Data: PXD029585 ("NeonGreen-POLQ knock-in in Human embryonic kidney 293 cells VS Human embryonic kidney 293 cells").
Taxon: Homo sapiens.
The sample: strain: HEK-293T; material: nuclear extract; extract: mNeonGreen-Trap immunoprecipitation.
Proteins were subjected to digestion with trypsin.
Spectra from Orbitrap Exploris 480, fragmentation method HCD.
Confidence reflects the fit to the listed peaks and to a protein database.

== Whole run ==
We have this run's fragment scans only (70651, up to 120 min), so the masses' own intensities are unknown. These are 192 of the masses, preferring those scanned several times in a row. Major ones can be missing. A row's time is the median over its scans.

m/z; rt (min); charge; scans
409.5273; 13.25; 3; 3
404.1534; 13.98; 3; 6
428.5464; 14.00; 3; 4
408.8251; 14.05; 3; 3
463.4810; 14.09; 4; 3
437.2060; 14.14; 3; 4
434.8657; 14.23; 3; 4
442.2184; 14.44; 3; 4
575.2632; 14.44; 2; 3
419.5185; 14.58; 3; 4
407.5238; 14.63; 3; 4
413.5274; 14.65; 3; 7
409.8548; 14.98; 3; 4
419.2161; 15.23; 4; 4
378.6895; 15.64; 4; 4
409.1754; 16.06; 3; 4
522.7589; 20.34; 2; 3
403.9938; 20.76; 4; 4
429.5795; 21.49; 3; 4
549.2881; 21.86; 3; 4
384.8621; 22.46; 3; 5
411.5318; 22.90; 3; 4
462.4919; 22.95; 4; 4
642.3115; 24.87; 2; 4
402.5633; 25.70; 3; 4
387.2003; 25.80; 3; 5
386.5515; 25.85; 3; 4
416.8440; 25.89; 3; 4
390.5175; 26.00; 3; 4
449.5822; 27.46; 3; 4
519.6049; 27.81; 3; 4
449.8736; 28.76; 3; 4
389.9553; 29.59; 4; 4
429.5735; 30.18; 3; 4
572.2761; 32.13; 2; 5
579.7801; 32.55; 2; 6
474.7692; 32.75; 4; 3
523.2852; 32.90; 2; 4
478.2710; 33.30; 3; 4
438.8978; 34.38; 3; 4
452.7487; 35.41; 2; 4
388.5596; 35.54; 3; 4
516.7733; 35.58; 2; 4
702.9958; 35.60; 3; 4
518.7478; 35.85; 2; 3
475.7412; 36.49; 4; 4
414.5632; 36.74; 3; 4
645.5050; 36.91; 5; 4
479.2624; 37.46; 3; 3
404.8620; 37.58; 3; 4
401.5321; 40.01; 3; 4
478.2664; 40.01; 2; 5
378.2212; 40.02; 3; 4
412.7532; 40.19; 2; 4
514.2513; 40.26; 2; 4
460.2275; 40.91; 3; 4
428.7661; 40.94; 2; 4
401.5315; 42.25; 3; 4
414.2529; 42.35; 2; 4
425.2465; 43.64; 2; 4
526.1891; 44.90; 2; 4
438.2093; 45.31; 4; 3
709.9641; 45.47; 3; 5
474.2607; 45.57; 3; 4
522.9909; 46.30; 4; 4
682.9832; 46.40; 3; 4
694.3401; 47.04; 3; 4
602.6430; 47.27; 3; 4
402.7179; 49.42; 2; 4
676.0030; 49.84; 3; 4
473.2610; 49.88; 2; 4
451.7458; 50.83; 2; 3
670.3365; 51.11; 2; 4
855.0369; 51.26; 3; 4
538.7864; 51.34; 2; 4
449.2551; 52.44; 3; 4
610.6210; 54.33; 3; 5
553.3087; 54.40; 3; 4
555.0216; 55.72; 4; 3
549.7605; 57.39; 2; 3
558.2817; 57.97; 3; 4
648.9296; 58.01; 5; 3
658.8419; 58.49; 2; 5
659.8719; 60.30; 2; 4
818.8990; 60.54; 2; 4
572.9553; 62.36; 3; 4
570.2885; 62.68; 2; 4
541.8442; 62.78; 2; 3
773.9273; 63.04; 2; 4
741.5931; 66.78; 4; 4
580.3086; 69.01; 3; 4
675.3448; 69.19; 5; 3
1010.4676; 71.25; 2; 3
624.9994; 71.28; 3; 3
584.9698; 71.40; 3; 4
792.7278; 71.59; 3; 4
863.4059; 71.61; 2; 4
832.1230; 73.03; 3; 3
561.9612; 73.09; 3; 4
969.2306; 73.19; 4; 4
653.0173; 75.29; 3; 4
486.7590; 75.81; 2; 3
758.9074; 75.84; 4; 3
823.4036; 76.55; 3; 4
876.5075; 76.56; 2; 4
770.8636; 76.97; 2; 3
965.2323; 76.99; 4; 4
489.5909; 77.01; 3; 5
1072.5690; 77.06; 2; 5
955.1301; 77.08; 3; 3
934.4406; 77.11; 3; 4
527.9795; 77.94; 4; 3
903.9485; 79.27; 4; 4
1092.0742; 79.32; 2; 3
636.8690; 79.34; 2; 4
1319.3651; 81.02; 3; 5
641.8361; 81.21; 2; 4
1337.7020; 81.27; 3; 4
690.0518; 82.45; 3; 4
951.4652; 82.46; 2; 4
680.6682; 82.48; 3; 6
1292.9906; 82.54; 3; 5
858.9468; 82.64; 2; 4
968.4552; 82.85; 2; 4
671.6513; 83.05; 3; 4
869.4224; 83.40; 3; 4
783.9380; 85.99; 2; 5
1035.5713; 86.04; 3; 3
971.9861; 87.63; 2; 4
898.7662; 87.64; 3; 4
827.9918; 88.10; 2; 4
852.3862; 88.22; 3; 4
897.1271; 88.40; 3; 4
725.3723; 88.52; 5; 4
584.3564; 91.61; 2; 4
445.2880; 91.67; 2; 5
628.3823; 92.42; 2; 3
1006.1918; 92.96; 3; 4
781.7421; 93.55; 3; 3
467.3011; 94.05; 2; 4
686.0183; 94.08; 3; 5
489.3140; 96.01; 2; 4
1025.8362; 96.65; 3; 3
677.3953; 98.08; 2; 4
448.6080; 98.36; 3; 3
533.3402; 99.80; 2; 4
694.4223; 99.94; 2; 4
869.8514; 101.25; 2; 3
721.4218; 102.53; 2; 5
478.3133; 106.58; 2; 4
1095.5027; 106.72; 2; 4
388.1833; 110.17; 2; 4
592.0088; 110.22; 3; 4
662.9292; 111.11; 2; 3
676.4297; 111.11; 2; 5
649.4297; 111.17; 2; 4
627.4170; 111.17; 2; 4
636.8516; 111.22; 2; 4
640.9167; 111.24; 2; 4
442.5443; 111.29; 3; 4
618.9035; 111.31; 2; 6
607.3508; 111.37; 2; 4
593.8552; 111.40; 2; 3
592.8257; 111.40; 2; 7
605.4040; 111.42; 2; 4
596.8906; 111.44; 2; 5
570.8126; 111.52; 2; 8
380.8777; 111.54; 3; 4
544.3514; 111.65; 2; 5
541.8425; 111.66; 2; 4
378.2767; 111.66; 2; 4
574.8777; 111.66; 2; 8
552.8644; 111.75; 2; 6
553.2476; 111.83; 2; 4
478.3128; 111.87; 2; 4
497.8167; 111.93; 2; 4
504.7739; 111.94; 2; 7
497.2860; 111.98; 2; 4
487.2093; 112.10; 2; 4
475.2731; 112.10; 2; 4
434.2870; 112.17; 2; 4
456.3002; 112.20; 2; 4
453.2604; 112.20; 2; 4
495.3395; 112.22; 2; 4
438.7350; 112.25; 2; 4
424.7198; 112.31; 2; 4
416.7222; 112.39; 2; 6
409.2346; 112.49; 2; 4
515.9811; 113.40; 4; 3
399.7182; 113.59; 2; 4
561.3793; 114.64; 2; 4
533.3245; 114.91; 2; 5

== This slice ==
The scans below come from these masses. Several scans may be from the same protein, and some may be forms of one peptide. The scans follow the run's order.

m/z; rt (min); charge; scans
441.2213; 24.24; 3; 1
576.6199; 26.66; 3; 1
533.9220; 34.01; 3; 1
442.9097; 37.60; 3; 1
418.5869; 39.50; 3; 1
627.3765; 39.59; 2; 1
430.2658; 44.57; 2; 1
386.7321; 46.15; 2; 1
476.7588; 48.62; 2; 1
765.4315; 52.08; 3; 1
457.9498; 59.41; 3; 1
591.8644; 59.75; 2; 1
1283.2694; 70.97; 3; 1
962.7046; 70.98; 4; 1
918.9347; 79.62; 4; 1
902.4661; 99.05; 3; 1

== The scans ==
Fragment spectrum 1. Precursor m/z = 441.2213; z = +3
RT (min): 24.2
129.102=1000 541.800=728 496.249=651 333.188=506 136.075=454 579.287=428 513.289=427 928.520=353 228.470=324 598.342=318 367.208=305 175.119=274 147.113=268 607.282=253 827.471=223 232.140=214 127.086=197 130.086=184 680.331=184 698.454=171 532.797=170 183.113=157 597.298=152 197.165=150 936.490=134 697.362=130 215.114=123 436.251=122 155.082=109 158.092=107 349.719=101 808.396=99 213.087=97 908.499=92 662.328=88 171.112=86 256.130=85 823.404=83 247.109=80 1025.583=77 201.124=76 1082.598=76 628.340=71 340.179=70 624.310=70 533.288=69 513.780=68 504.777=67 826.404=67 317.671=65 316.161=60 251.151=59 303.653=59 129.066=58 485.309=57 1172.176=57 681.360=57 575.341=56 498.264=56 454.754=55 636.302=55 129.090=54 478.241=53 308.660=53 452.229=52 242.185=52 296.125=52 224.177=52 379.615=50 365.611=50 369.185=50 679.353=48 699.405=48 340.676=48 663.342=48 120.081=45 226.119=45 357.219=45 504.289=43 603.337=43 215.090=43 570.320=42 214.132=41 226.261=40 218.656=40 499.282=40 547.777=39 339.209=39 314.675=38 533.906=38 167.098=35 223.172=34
Interpreted peaks: y1 = 175.119, y2 = 232.140, y3 = 333.188, y3 2+ = 167.098, y4 = 496.249, y5 = 624.310, b5 = 597.298, b7 = 826.404, y1-NH3 = 158.092, y2-NH3 = 215.114, y3-NH3 = 316.161, y4-H2O = 478.241, y5-NH3 = 607.282, y5-H2O 2+ = 303.653, b3-H2O = 367.208, b5-H2O = 579.287, b6-H2O = 680.331, b7-H2O = 808.396, a2 = 201.124, int RPD = 369.185, immonium Y = 136.075
Proposed peptide: EVRPDTQYTGR
Confidence: 98%
Protein: 18S rRNA (guanine-N(7))-methyltransferase (BUD23, O43709)
Likely interfering peptide: KLGPTEGRPQLK (3+, m/z 441.93): y1 = 147.113, b2 = 242.185, y4 = 485.309, y7 = 827.471, y8 = 928.520, y10 = 1082.598

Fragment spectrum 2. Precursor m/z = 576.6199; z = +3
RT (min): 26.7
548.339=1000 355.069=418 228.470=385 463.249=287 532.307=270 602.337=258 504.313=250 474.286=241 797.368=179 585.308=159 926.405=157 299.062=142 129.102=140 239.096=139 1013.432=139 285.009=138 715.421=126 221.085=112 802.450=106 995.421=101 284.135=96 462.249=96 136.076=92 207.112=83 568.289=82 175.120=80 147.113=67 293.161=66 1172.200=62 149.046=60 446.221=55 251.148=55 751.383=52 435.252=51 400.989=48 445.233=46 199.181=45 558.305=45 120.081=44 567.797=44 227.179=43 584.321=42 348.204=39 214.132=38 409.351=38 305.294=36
Interpreted peaks: y1 = 147.113, y4 = 474.286, y5 = 602.337, y6 = 715.421, y7 = 802.450, b6 = 797.368, b7 = 926.405, b8 = 1013.432, y1-H2O = 129.102, y5-NH3 = 585.308, y5-NH3 2+ = 293.161, b8-H2O = 995.421, a2 = 207.112, immonium F = 120.081, immonium Y = 136.076
Proposed peptide: SFRYENESLQNGRK
Confidence: 90%
Protein: Proliferation marker protein Ki-67 (MKI67, P46013)

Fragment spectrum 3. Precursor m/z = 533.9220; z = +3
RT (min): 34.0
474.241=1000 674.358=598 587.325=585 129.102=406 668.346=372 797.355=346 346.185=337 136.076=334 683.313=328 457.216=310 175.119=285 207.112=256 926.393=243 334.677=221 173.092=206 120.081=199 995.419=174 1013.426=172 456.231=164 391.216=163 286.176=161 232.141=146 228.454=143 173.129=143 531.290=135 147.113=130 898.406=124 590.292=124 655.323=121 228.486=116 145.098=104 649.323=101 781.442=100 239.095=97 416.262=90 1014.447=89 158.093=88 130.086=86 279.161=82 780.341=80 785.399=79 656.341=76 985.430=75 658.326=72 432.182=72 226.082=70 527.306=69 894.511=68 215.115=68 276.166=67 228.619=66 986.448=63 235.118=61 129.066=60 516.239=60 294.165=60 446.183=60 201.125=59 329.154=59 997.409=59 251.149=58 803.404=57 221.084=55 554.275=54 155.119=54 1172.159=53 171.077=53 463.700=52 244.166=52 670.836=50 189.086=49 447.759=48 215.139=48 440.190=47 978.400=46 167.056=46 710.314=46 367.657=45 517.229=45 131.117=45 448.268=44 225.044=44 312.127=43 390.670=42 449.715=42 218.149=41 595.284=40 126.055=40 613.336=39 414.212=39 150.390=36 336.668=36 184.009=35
Compared with scan 2, this peptide measures about 128.09 Da lighter. Recurring here: scan 2's b6, b7 and b8. Shifted by that mass: scan 2's y4 to 346.185 (y3 here), y5 to 474.241 (y4 here), y6 to 587.325 (y5 here), y7 to 674.358 (y6 here).
Interpreted peaks: y1 = 175.119, y2 = 232.141, y3 = 346.185, y4 = 474.241, y5 = 587.325, y5 2+ = 294.165, y6 = 674.358, y7 = 803.404, b3 = 391.216, b4 = 554.275, b5 = 683.313, b6 = 797.355, b7 = 926.393, b7 2+ = 463.700, b8 = 1013.426, y1-NH3 = 158.093, y2-NH3 = 215.115, y3-NH3 = 329.154, y4-H2O = 456.231, y4-NH3 = 457.216, y6-H2O = 656.341, y7-H2O = 785.399, b6-NH3 = 780.341, b6-NH3 2+ = 390.670, b8-H2O = 995.419, a2 = 207.112, a5 = 655.323, a7 = 898.406, a8 = 985.430, int SL-CO = 173.129, int SL = 201.125, immonium F = 120.081, immonium Y = 136.076
Proposed peptide: SFRYENESLQNGR
Confidence: 99%
Protein: Proliferation marker protein Ki-67 (MKI67, P46013)
Likely interfering peptide: TALIHDGLAR (2+, m/z 533.80): b2 = 173.092, b3 = 286.176, y4 = 416.262, y5 = 531.290, y6 = 668.346, y8 = 894.511

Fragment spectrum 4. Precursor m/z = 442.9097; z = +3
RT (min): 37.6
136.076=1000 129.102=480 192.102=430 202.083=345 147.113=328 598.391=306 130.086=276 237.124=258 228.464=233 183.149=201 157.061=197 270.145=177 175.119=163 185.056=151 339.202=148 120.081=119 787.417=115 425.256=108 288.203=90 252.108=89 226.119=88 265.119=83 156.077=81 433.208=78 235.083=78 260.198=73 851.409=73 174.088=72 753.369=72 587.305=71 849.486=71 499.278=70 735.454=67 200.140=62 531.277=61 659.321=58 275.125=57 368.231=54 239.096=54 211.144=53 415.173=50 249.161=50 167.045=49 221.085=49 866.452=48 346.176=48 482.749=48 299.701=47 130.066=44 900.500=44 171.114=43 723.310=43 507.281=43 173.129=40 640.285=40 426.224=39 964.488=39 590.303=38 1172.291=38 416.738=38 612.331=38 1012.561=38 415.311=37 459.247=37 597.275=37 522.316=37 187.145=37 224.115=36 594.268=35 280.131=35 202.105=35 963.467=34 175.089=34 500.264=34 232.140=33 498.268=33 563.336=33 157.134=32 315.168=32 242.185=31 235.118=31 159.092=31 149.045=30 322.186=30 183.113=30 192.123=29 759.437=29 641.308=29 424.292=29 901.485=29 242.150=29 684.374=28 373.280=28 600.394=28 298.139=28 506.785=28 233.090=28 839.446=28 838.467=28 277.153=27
Interpreted peaks: y1 = 147.113, y2 = 260.198, y3 = 373.280, y3 2+ = 187.145, y5 = 598.391, y5 2+ = 299.701, y6 = 735.454, y6 2+ = 368.231, y7 = 849.486, y7 2+ = 425.256, y8 = 1012.561, y8 2+ = 506.785, b2 = 202.083, b3 = 315.168, y1-H2O = 129.102, y1-NH3 = 130.086, y2-H2O = 242.185, y7-NH3 2+ = 416.738, y8-NH3 2+ = 498.268, b2-NH3 = 185.056, b3-NH3 = 298.139, a2 = 174.088, int PQL = 339.202, int YNH = 415.173, immonium Y = 136.076
Proposed peptide: SNLYNHPQLIK
Confidence: 99%
Protein: Protein LTV1 homolog (LTV1, Q96GA3)

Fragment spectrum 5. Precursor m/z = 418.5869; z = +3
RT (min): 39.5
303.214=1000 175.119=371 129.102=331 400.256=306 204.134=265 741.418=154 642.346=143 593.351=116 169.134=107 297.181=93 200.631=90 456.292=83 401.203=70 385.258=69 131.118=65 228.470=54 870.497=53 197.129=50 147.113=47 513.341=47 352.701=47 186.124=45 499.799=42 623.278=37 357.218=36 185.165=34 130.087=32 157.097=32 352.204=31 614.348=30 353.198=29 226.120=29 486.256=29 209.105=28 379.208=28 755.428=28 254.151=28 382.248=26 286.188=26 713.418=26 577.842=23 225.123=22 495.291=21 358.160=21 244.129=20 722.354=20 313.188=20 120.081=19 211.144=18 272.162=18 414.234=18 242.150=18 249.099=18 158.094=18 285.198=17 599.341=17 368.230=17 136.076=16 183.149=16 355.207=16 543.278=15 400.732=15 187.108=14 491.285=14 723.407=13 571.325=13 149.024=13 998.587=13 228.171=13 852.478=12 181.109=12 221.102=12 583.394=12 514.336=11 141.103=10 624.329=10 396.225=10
Interpreted peaks: y1 = 147.113, y2 = 204.134, y4 = 400.256, y4 2+ = 200.631, y5 = 513.341, y8 = 870.497, y9 = 998.587, y9 2+ = 499.799, y11 2+ = 577.842, b2 = 157.097, b6 = 642.346, b7 = 741.418, y1-NH3 = 130.087, y2-H2O = 186.124, y2-NH3 = 187.108, y4-H2O = 382.248, y8-H2O = 852.478, y9-NH3 2+ = 491.285, b5-H2O = 495.291, b6-H2O = 624.329, b7-H2O = 723.407, a2 = 129.102, a3 = 228.171, a6 = 614.348, a7 = 713.418, int PVG = 254.151, int EEV = 358.160, int GVKE = 414.234, int VKEE = 486.256
Proposed peptide: VGVKEEVLPVGK
Confidence: 99%
Protein: Proliferation marker protein Ki-67 (MKI67, P46013)

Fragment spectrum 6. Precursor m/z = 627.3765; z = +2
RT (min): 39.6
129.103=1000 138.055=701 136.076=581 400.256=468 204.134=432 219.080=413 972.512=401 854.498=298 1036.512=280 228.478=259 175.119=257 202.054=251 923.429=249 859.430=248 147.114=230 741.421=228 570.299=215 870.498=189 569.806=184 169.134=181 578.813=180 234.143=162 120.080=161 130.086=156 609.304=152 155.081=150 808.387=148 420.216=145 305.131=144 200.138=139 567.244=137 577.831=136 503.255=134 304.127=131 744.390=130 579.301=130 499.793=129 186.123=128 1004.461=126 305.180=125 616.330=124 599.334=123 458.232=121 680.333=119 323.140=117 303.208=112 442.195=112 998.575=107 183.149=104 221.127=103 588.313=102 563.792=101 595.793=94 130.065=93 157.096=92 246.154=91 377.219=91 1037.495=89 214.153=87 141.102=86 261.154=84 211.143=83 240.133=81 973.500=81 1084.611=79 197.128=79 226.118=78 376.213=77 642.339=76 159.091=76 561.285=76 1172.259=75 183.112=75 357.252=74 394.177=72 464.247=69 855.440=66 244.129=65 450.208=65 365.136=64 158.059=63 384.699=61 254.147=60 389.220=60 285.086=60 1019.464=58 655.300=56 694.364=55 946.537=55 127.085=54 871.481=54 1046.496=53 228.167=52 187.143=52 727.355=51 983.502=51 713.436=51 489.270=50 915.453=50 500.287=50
Same neutral mass as scan 5, at another charge and at about the same time. Shared peaks include scan 5's b6, b7, y1, y2, y4, y8, y9 and y9 2+.
Interpreted peaks: y1 = 147.114, y2 = 204.134, y3 = 303.208, y4 = 400.256, y8 = 870.498, y9 = 998.575, y9 2+ = 499.793, b2 = 157.096, b6 = 642.339, b7 = 741.421, b8 = 854.498, y1-NH3 = 130.086, y2-H2O = 186.123, a2 = 129.103, a3 = 228.167
Proposed peptide: VGVKEEVLPVGK
Confidence: 99%
Protein: Proliferation marker protein Ki-67 (MKI67, P46013)

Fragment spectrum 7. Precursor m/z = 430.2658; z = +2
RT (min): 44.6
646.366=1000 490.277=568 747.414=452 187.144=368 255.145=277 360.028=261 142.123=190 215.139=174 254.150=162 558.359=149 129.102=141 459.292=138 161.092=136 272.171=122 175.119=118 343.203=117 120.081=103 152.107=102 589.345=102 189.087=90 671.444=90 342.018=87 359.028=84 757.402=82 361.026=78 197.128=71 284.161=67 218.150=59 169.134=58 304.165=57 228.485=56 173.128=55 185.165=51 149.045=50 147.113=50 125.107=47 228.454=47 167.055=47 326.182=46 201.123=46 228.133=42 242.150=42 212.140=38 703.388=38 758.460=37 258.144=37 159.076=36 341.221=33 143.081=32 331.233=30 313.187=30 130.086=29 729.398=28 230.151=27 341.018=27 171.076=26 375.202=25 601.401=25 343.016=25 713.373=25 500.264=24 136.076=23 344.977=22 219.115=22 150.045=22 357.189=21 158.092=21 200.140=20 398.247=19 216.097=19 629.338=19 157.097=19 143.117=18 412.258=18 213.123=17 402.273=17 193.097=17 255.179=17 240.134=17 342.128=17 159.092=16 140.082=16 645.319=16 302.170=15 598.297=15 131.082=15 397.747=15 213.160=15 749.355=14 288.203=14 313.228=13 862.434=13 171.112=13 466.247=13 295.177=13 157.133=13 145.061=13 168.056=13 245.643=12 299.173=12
Interpreted peaks: y1 = 147.113, y2 = 218.150, y3 = 331.233, y4 = 402.273, y5 = 459.292, y5 2+ = 230.151, y6 = 558.359, y7 = 671.444, b2 = 189.087, b3 = 302.170, y1-H2O = 129.102, y1-NH3 = 130.086, y2-H2O = 200.140, y2-NH3 = 201.123, b2-H2O = 171.076, b3-H2O = 284.161, a2 = 161.092
Proposed peptide: TSLVGALAK
Confidence: 90%
Protein: Midasin (MDN1, Q9NU22)

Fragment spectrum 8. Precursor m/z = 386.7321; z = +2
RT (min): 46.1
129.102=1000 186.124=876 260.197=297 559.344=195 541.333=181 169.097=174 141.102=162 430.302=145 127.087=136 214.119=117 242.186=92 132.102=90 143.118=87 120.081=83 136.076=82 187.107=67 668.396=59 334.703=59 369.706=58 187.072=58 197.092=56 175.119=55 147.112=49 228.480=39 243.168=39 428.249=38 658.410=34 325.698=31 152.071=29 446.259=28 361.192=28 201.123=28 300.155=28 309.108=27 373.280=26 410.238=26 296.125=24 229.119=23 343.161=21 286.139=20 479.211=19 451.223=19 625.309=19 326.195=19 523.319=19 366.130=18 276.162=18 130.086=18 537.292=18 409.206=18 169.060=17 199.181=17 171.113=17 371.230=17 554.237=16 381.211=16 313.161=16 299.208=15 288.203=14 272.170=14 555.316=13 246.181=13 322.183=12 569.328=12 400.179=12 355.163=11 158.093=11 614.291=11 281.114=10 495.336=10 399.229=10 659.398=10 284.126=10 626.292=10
Interpreted peaks: y1 = 132.102, y2 = 260.197, y3 = 373.280, y4 = 430.302, y5 = 559.344, y6 = 658.410, b2 = 214.119, b3 = 343.161, b4 = 400.179, y2-H2O = 242.186, y2-NH3 = 243.168, y5-H2O = 541.333, b2-NH3 = 197.092, a2 = 186.124, int GL-CO = 143.118, int EG-H2O = 169.060, int GL = 171.113, int EG = 187.072, int VE-CO = 201.123, int VE = 229.119, int VEG = 286.139, int GLK = 299.208, int EGL = 300.155, int EGLK = 428.249
Proposed peptide: NVEGLKL
Confidence: 99%
Protein: Protein LTV1 homolog (LTV1, Q96GA3)

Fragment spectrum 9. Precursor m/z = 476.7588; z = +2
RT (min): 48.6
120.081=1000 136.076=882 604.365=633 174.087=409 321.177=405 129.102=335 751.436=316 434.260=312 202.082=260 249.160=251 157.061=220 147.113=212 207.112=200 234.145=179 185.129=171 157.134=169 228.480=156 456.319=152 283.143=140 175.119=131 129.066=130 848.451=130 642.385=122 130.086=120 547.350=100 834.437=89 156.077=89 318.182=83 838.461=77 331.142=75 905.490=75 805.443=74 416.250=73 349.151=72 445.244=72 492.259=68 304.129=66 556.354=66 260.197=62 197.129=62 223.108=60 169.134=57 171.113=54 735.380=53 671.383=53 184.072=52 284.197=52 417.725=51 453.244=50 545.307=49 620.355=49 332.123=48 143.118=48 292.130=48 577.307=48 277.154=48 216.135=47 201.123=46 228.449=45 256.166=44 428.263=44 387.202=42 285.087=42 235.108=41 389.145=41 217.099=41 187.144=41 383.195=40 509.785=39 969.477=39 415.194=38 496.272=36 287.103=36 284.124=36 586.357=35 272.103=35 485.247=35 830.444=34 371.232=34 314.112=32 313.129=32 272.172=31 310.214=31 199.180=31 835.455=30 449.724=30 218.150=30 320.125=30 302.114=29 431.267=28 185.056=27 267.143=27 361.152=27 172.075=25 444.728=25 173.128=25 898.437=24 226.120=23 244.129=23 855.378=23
Interpreted peaks: y1 = 147.113, y2 = 234.145, y3 = 321.177, y4 = 434.260, y5 = 547.350, y6 = 604.365, y7 = 751.436, y8 = 838.461, b2 = 202.082, b3 = 349.151, y1-H2O = 129.102, y1-NH3 = 130.086, y2-H2O = 216.135, y4-H2O = 416.250, y6-H2O = 586.357, b2-H2O = 184.072, b2-NH3 = 185.056, b3-H2O = 331.142, b3-NH3 = 332.123, b4-NH3 = 389.145, a2 = 174.087, int GI-CO = 143.118, int GI = 171.113, int LS-CO = 173.128, int LS = 201.123, int SF-CO = 207.112, int SF-H2O = 217.099, int SF = 235.108, int GIL = 284.197, int SFG = 292.130, int FGI = 318.182, int GILS = 371.232, int FGIL = 431.267, immonium F = 120.081
Proposed peptide: NSFGILSSK
Confidence: 99%
Protein: Transcription factor Sp2 (SP2, Q02086)

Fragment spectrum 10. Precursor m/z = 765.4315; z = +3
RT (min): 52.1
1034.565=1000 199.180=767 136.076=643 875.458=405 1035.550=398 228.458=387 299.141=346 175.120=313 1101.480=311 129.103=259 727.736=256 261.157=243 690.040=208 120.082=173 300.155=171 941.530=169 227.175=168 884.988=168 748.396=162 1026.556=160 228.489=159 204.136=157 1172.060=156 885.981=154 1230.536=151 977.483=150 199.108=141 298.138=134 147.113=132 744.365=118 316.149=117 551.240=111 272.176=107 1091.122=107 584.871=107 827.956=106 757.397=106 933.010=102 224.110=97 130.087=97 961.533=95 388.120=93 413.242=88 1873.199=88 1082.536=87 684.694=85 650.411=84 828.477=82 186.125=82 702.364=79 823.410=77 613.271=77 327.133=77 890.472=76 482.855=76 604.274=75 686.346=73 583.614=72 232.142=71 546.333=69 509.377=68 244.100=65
Interpreted peaks: y1 = 147.113, y2 = 204.136, y3 = 261.157, y12 2+ = 584.871, y16 2+ = 827.956, y17 2+ = 884.988, y18 2+ = 941.530, y20 2+ = 1034.565, y21 2+ = 1091.122, y21 3+ = 727.736, b2 = 227.175, b4 = 413.242, y1-H2O = 129.103, y1-NH3 = 130.087, y2-H2O = 186.125, y18-NH3 2+ = 933.010, a2 = 199.180, int IGE = 300.155
Proposed peptide: IIGELNKENDRILVAQGGLGGK
Confidence: 90%
Protein: GTP-binding protein 10 (GTPBP10, A4D1E9)

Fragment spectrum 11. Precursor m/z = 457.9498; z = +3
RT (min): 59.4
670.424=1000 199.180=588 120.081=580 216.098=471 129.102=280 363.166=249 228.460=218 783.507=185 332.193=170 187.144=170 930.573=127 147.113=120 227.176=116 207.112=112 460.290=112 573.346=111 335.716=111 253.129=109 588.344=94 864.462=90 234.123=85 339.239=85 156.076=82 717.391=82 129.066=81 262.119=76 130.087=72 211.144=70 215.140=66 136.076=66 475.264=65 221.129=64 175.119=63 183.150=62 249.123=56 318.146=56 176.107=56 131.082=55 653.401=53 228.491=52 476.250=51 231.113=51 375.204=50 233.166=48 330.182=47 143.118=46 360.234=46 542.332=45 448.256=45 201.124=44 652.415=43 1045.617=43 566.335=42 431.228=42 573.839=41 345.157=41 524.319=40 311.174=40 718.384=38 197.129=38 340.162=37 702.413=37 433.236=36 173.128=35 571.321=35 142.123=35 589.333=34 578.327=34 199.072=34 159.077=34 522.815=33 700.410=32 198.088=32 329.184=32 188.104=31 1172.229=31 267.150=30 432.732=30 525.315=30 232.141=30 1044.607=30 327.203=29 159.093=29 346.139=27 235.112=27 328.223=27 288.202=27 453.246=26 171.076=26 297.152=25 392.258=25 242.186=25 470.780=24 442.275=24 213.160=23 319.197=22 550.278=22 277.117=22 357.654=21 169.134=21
Interpreted peaks: y1 = 147.113, y3 = 332.193, y4 = 460.290, y6 = 670.424, y6 2+ = 335.716, y7 = 783.507, y7 2+ = 392.258, y8 = 930.573, y9 = 1044.607, y9 2+ = 522.815, y10 2+ = 573.346, b2 = 227.176, b3 = 328.223, b5 = 589.333, b6 = 702.413, y1-H2O = 129.102, y1-NH3 = 130.087, y4-H2O = 442.275, y6-NH3 = 653.401, y6-NH3 2+ = 327.203, b5-H2O = 571.321, a2 = 199.180, int LP-CO = 183.150, int LT-CO = 187.144, int TN-CO = 188.104, int LT-H2O = 197.129, int TN-H2O = 198.088, int LP = 211.144, int LT = 215.140, int TN = 216.098, int NF-CO = 234.123, int LK = 242.186, int NF = 262.119, int LTN-H2O = 311.174, int LTN = 329.184, int PLK = 339.239, int TNF-H2O = 345.157, int TNF = 363.166, int NFL = 375.204, int LTNF = 476.250, int PLKGQ = 524.319, immonium F = 120.081
Proposed peptide: LLTNFLPLKGQK
Confidence: 99%
Protein: GTP-binding protein 10 (GTPBP10, A4D1E9)

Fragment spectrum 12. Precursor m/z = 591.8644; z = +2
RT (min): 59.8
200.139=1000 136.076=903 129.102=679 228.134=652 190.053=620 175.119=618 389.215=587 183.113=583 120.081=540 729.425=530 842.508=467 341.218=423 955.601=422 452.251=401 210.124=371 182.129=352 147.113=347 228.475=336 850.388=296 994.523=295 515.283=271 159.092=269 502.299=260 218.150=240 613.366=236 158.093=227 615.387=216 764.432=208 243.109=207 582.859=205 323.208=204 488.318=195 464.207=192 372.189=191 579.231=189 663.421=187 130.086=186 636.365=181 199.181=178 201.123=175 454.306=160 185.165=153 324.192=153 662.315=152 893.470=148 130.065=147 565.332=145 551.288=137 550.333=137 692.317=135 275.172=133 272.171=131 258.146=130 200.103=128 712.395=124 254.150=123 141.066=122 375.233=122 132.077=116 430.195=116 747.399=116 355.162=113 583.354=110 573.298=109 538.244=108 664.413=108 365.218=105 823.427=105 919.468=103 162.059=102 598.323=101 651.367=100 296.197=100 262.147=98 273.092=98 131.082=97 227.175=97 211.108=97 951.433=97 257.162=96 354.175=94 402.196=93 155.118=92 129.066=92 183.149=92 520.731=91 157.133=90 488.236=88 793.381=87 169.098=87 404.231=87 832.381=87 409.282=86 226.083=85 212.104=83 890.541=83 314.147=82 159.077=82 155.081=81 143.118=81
Interpreted peaks: y1 = 147.113, y2 = 275.172, y3 = 389.215, y4 = 502.299, y5 = 615.387, y6 = 729.425, y6 2+ = 365.218, y7 = 842.508, y8 = 955.601, b2 = 228.134, b3 = 341.218, b4 = 454.306, y1-H2O = 129.102, y1-NH3 = 130.086, y2-H2O = 257.162, y2-NH3 = 258.146, y3-NH3 = 372.189, y6-NH3 = 712.395, b2-H2O = 210.124, b2-NH3 = 211.108, b3-H2O = 323.208, b3-NH3 = 324.192, b5-H2O = 550.333, b6-H2O = 663.421, b8-H2O = 890.541, a2 = 200.139, prec-H2O 2+ = 582.859, prec-NH3 2+ = 583.354
Proposed peptide: QVIINLINQK
Confidence: 99%
Protein: Phosphatidylinositol-3-phosphatase SAC1 (SACM1L, Q9NTJ5)

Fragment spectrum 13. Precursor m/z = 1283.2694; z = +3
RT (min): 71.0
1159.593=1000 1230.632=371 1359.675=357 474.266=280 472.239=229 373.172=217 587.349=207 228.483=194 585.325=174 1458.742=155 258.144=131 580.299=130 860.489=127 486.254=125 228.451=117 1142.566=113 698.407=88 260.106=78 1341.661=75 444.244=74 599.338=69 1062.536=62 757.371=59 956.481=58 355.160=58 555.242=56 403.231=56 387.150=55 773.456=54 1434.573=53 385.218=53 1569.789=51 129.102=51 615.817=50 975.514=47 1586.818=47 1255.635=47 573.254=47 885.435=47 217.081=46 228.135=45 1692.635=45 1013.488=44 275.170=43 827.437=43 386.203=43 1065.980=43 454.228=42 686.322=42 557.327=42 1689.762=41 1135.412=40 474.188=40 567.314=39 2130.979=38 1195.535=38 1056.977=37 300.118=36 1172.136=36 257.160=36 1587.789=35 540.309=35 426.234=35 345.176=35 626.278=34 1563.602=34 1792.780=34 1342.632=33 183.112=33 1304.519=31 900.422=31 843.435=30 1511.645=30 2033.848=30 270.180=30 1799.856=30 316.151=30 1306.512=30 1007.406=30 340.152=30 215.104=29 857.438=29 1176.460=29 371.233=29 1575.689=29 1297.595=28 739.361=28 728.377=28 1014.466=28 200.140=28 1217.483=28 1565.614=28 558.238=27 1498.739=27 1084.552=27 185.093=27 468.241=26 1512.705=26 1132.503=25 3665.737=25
Interpreted peaks: y2 = 275.170, y3 = 403.231, y4 = 474.266, y5 = 587.349, y7 = 773.456, y8 = 860.489, y9 = 975.514, y10 = 1062.536, y11 = 1159.593, y11 2+ = 580.299, y12 = 1230.632, y12 2+ = 615.817, y13 = 1359.675, y14 = 1458.742, y15 = 1586.818, y29 2+ = 1575.689, b2 = 215.104, b3 = 316.151, b4 = 373.172, b5 = 472.239, b6 = 585.325, b7 = 698.407, b8 = 827.437, b9 = 956.481, b11 = 1142.566, b12 = 1255.635, b14 = 1498.739, b17 = 1799.856, b17 2+ = 900.422, b20 = 2130.979, b20 2+ = 1065.980, b22 2+ = 1195.535, y1-H2O = 129.102, y2-H2O = 257.160, y2-NH3 = 258.144, y3-H2O = 385.218, y3-NH3 = 386.203, y13-H2O = 1341.661, y13-NH3 = 1342.632, y15-NH3 = 1569.789, b4-H2O = 355.160, b5-H2O = 454.228, b6-H2O = 567.314, b20-H2O 2+ = 1056.977, a4 = 345.176, a5 = 444.244, a6 = 557.327, int PS = 185.093, int QV-CO = 200.140, int DT = 217.081, int QV = 228.135, int MQ = 260.106, int GVI = 270.180, int PSD = 300.118, int PSDS = 387.150, int ELKD = 486.254, int PSDSSV = 573.254
Proposed peptide: VDTGVILEEGELKDDGEDSEMQVEAPSDSSVIAQQK
Confidence: 99%
Protein: Cleavage and polyadenylation specificity factor subunit 2 (CPSF2, Q9P2I0)

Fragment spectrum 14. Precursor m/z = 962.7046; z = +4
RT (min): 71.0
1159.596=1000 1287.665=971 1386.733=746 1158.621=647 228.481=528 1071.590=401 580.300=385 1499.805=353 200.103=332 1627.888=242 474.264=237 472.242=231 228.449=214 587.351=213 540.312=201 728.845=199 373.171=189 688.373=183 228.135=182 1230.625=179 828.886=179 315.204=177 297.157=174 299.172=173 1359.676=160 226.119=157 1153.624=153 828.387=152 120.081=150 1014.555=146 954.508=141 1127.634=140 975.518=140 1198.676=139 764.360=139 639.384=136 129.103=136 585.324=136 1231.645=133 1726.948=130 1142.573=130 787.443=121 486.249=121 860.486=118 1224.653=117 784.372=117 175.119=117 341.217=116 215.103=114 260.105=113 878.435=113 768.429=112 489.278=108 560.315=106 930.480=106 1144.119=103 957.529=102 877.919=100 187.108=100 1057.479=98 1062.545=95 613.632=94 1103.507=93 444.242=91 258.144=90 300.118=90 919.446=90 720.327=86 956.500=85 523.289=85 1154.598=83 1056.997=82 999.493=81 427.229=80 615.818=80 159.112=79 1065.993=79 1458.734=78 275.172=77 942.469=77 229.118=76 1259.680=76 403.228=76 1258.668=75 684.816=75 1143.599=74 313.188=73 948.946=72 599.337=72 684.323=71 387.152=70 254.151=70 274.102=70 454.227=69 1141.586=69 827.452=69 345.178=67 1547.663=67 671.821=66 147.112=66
The same neutral mass as scan 13, in a different charge state and at about the same time. The peaks in common include that scan's y9, y10, y11, y11 2+, y12, y12 2+, y13 and y14.
Interpreted peaks: y1 = 147.112, y2 = 275.172, y3 = 403.228, y4 = 474.264, y5 = 587.351, y8 = 860.486, y9 = 975.518, y10 = 1062.545, y11 = 1159.596, y11 2+ = 580.300, y12 = 1230.625, y12 2+ = 615.818, y13 = 1359.676, y14 = 1458.734, b2 = 215.103, b4 = 373.171, b5 = 472.242, b6 = 585.324, b8 = 827.452, b9 = 956.500, b11 = 1142.573, b20 2+ = 1065.993, y1-H2O = 129.103, y2-NH3 = 258.144, y11-H2O = 1141.586, y13-NH3 2+ = 671.821, b5-H2O = 454.227, b18-H2O 2+ = 948.946, b20-NH3 2+ = 1057.479, a2 = 187.108, a4 = 345.178, a5 = 444.242, int DTG = 274.102, int PSD = 300.118, int IAQ = 313.188, int PSDS = 387.152
Proposed peptide: VDTGVILEEGELKDDGEDSEMQVEAPSDSSVIAQQK
Confidence: 99%
Protein: Cleavage and polyadenylation specificity factor subunit 2 (CPSF2, Q9P2I0)

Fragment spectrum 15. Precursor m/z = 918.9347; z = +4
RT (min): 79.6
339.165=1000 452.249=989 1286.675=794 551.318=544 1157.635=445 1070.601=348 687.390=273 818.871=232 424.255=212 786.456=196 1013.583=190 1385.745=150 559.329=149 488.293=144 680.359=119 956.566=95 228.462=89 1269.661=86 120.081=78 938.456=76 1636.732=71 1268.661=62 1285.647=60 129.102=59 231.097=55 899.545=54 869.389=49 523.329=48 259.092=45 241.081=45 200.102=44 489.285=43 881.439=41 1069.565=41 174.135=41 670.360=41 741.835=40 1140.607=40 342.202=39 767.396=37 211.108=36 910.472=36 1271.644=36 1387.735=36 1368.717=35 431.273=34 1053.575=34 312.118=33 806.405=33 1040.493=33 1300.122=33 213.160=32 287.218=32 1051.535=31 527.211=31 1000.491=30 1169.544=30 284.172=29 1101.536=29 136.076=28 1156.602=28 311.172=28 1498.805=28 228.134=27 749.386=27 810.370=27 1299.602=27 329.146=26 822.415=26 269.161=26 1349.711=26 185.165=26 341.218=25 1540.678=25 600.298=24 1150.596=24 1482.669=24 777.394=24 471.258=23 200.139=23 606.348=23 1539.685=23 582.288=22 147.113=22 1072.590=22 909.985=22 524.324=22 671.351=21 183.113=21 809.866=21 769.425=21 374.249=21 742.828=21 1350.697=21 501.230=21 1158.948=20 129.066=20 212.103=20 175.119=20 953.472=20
Interpreted peaks: y1 = 147.113, y5 = 606.348, y7 = 822.415, y8 = 953.472, y9 = 1040.493, y10 = 1169.544, y13 = 1482.669, y13 2+ = 741.835, y14 = 1539.685, y15 = 1636.732, y15 2+ = 818.871, y16 2+ = 869.389, b2 = 259.092, y1-H2O = 129.102, y15-H2O 2+ = 809.866, y15-NH3 2+ = 810.370, b2-H2O = 241.081, b3-H2O = 312.118, b5-H2O = 527.211, a2 = 231.097, immonium F = 120.081, y14 iso1 = 1540.678
Proposed peptide: EEAQSLEDLAGFKELFQTPGPSEESMTDEKTTK
Confidence: 90%
Protein: Proliferation marker protein Ki-67 (MKI67, P46013)

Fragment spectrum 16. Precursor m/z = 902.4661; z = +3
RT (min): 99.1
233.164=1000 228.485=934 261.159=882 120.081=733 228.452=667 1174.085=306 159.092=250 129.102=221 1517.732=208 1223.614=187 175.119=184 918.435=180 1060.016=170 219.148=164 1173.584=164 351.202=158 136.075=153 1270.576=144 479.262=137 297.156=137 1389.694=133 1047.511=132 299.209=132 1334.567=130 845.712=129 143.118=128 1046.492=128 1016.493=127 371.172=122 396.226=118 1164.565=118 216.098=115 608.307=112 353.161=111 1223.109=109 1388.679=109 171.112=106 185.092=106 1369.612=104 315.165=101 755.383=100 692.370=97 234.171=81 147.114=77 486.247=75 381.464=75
Interpreted peaks: y1 = 147.114, y3 = 351.202, y4 = 479.262, y5 = 608.307, y6 = 755.383, y7 = 918.435, y8 = 1046.492, y11 = 1388.679, y12 = 1517.732, y17 2+ = 1016.493, y18 2+ = 1060.016, y21 2+ = 1173.584, y22 2+ = 1223.109, b2 = 261.159, y1-H2O = 129.102, y21-H2O 2+ = 1164.565, a2 = 233.164, int GL-CO = 143.118, int GL = 171.112, int NT = 216.098, int VNT-H2O = 297.156, int VNT = 315.165, immonium F = 120.081, immonium Y = 136.075, y21 2+ iso1 = 1174.085, y22 2+ iso1 = 1223.614, y11 iso1 = 1389.694
Proposed peptide: IFVGGLSVNTTVEDVKQYFEQFGK
Confidence: 99%
Protein: RNA-binding protein Musashi homolog 1 (MSI1, O43347)

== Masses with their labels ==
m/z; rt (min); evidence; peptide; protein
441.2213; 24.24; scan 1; EVRPDTQYTGR; BUD23
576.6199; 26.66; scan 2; SFRYENESLQNGRK; MKI67
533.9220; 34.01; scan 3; SFRYENESLQNGR; MKI67
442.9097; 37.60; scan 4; SNLYNHPQLIK; LTV1
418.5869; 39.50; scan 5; VGVKEEVLPVGK; MKI67
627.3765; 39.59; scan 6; VGVKEEVLPVGK; MKI67
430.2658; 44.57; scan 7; TSLVGALAK; MDN1
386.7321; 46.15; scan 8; NVEGLKL; LTV1
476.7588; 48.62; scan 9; NSFGILSSK; SP2
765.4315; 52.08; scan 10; IIGELNKENDRILVAQGGLGGK; GTPBP10
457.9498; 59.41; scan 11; LLTNFLPLKGQK; GTPBP10
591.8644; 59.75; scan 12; QVIINLINQK; SACM1L
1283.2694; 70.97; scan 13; VDTGVILEEGELKDDGEDSEMQVEAPSDSSVIAQQK; CPSF2
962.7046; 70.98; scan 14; VDTGVILEEGELKDDGEDSEMQVEAPSDSSVIAQQK; CPSF2
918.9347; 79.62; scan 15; EEAQSLEDLAGFKELFQTPGPSEESMTDEKTTK; MKI67
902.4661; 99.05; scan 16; IFVGGLSVNTTVEDVKQYFEQFGK; MSI1

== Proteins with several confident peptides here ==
- Scans 2, 3, 5, 6 and 15: 4 peptides of Proliferation marker protein Ki-67 (MKI67, P46013). These scans cover residues 94-107, 1094-1126 and 2006-2017 of its 3256 residues.
- Scans 4 and 8: 2 peptides of Protein LTV1 homolog (LTV1, Q96GA3). These scans cover residues 358-368 and 469-475 of its 475 residues.
- Scans 10 and 11: 2 peptides of GTP-binding protein 10 (GTPBP10, A4D1E9). These scans cover residues 105-138 of its 387 residues.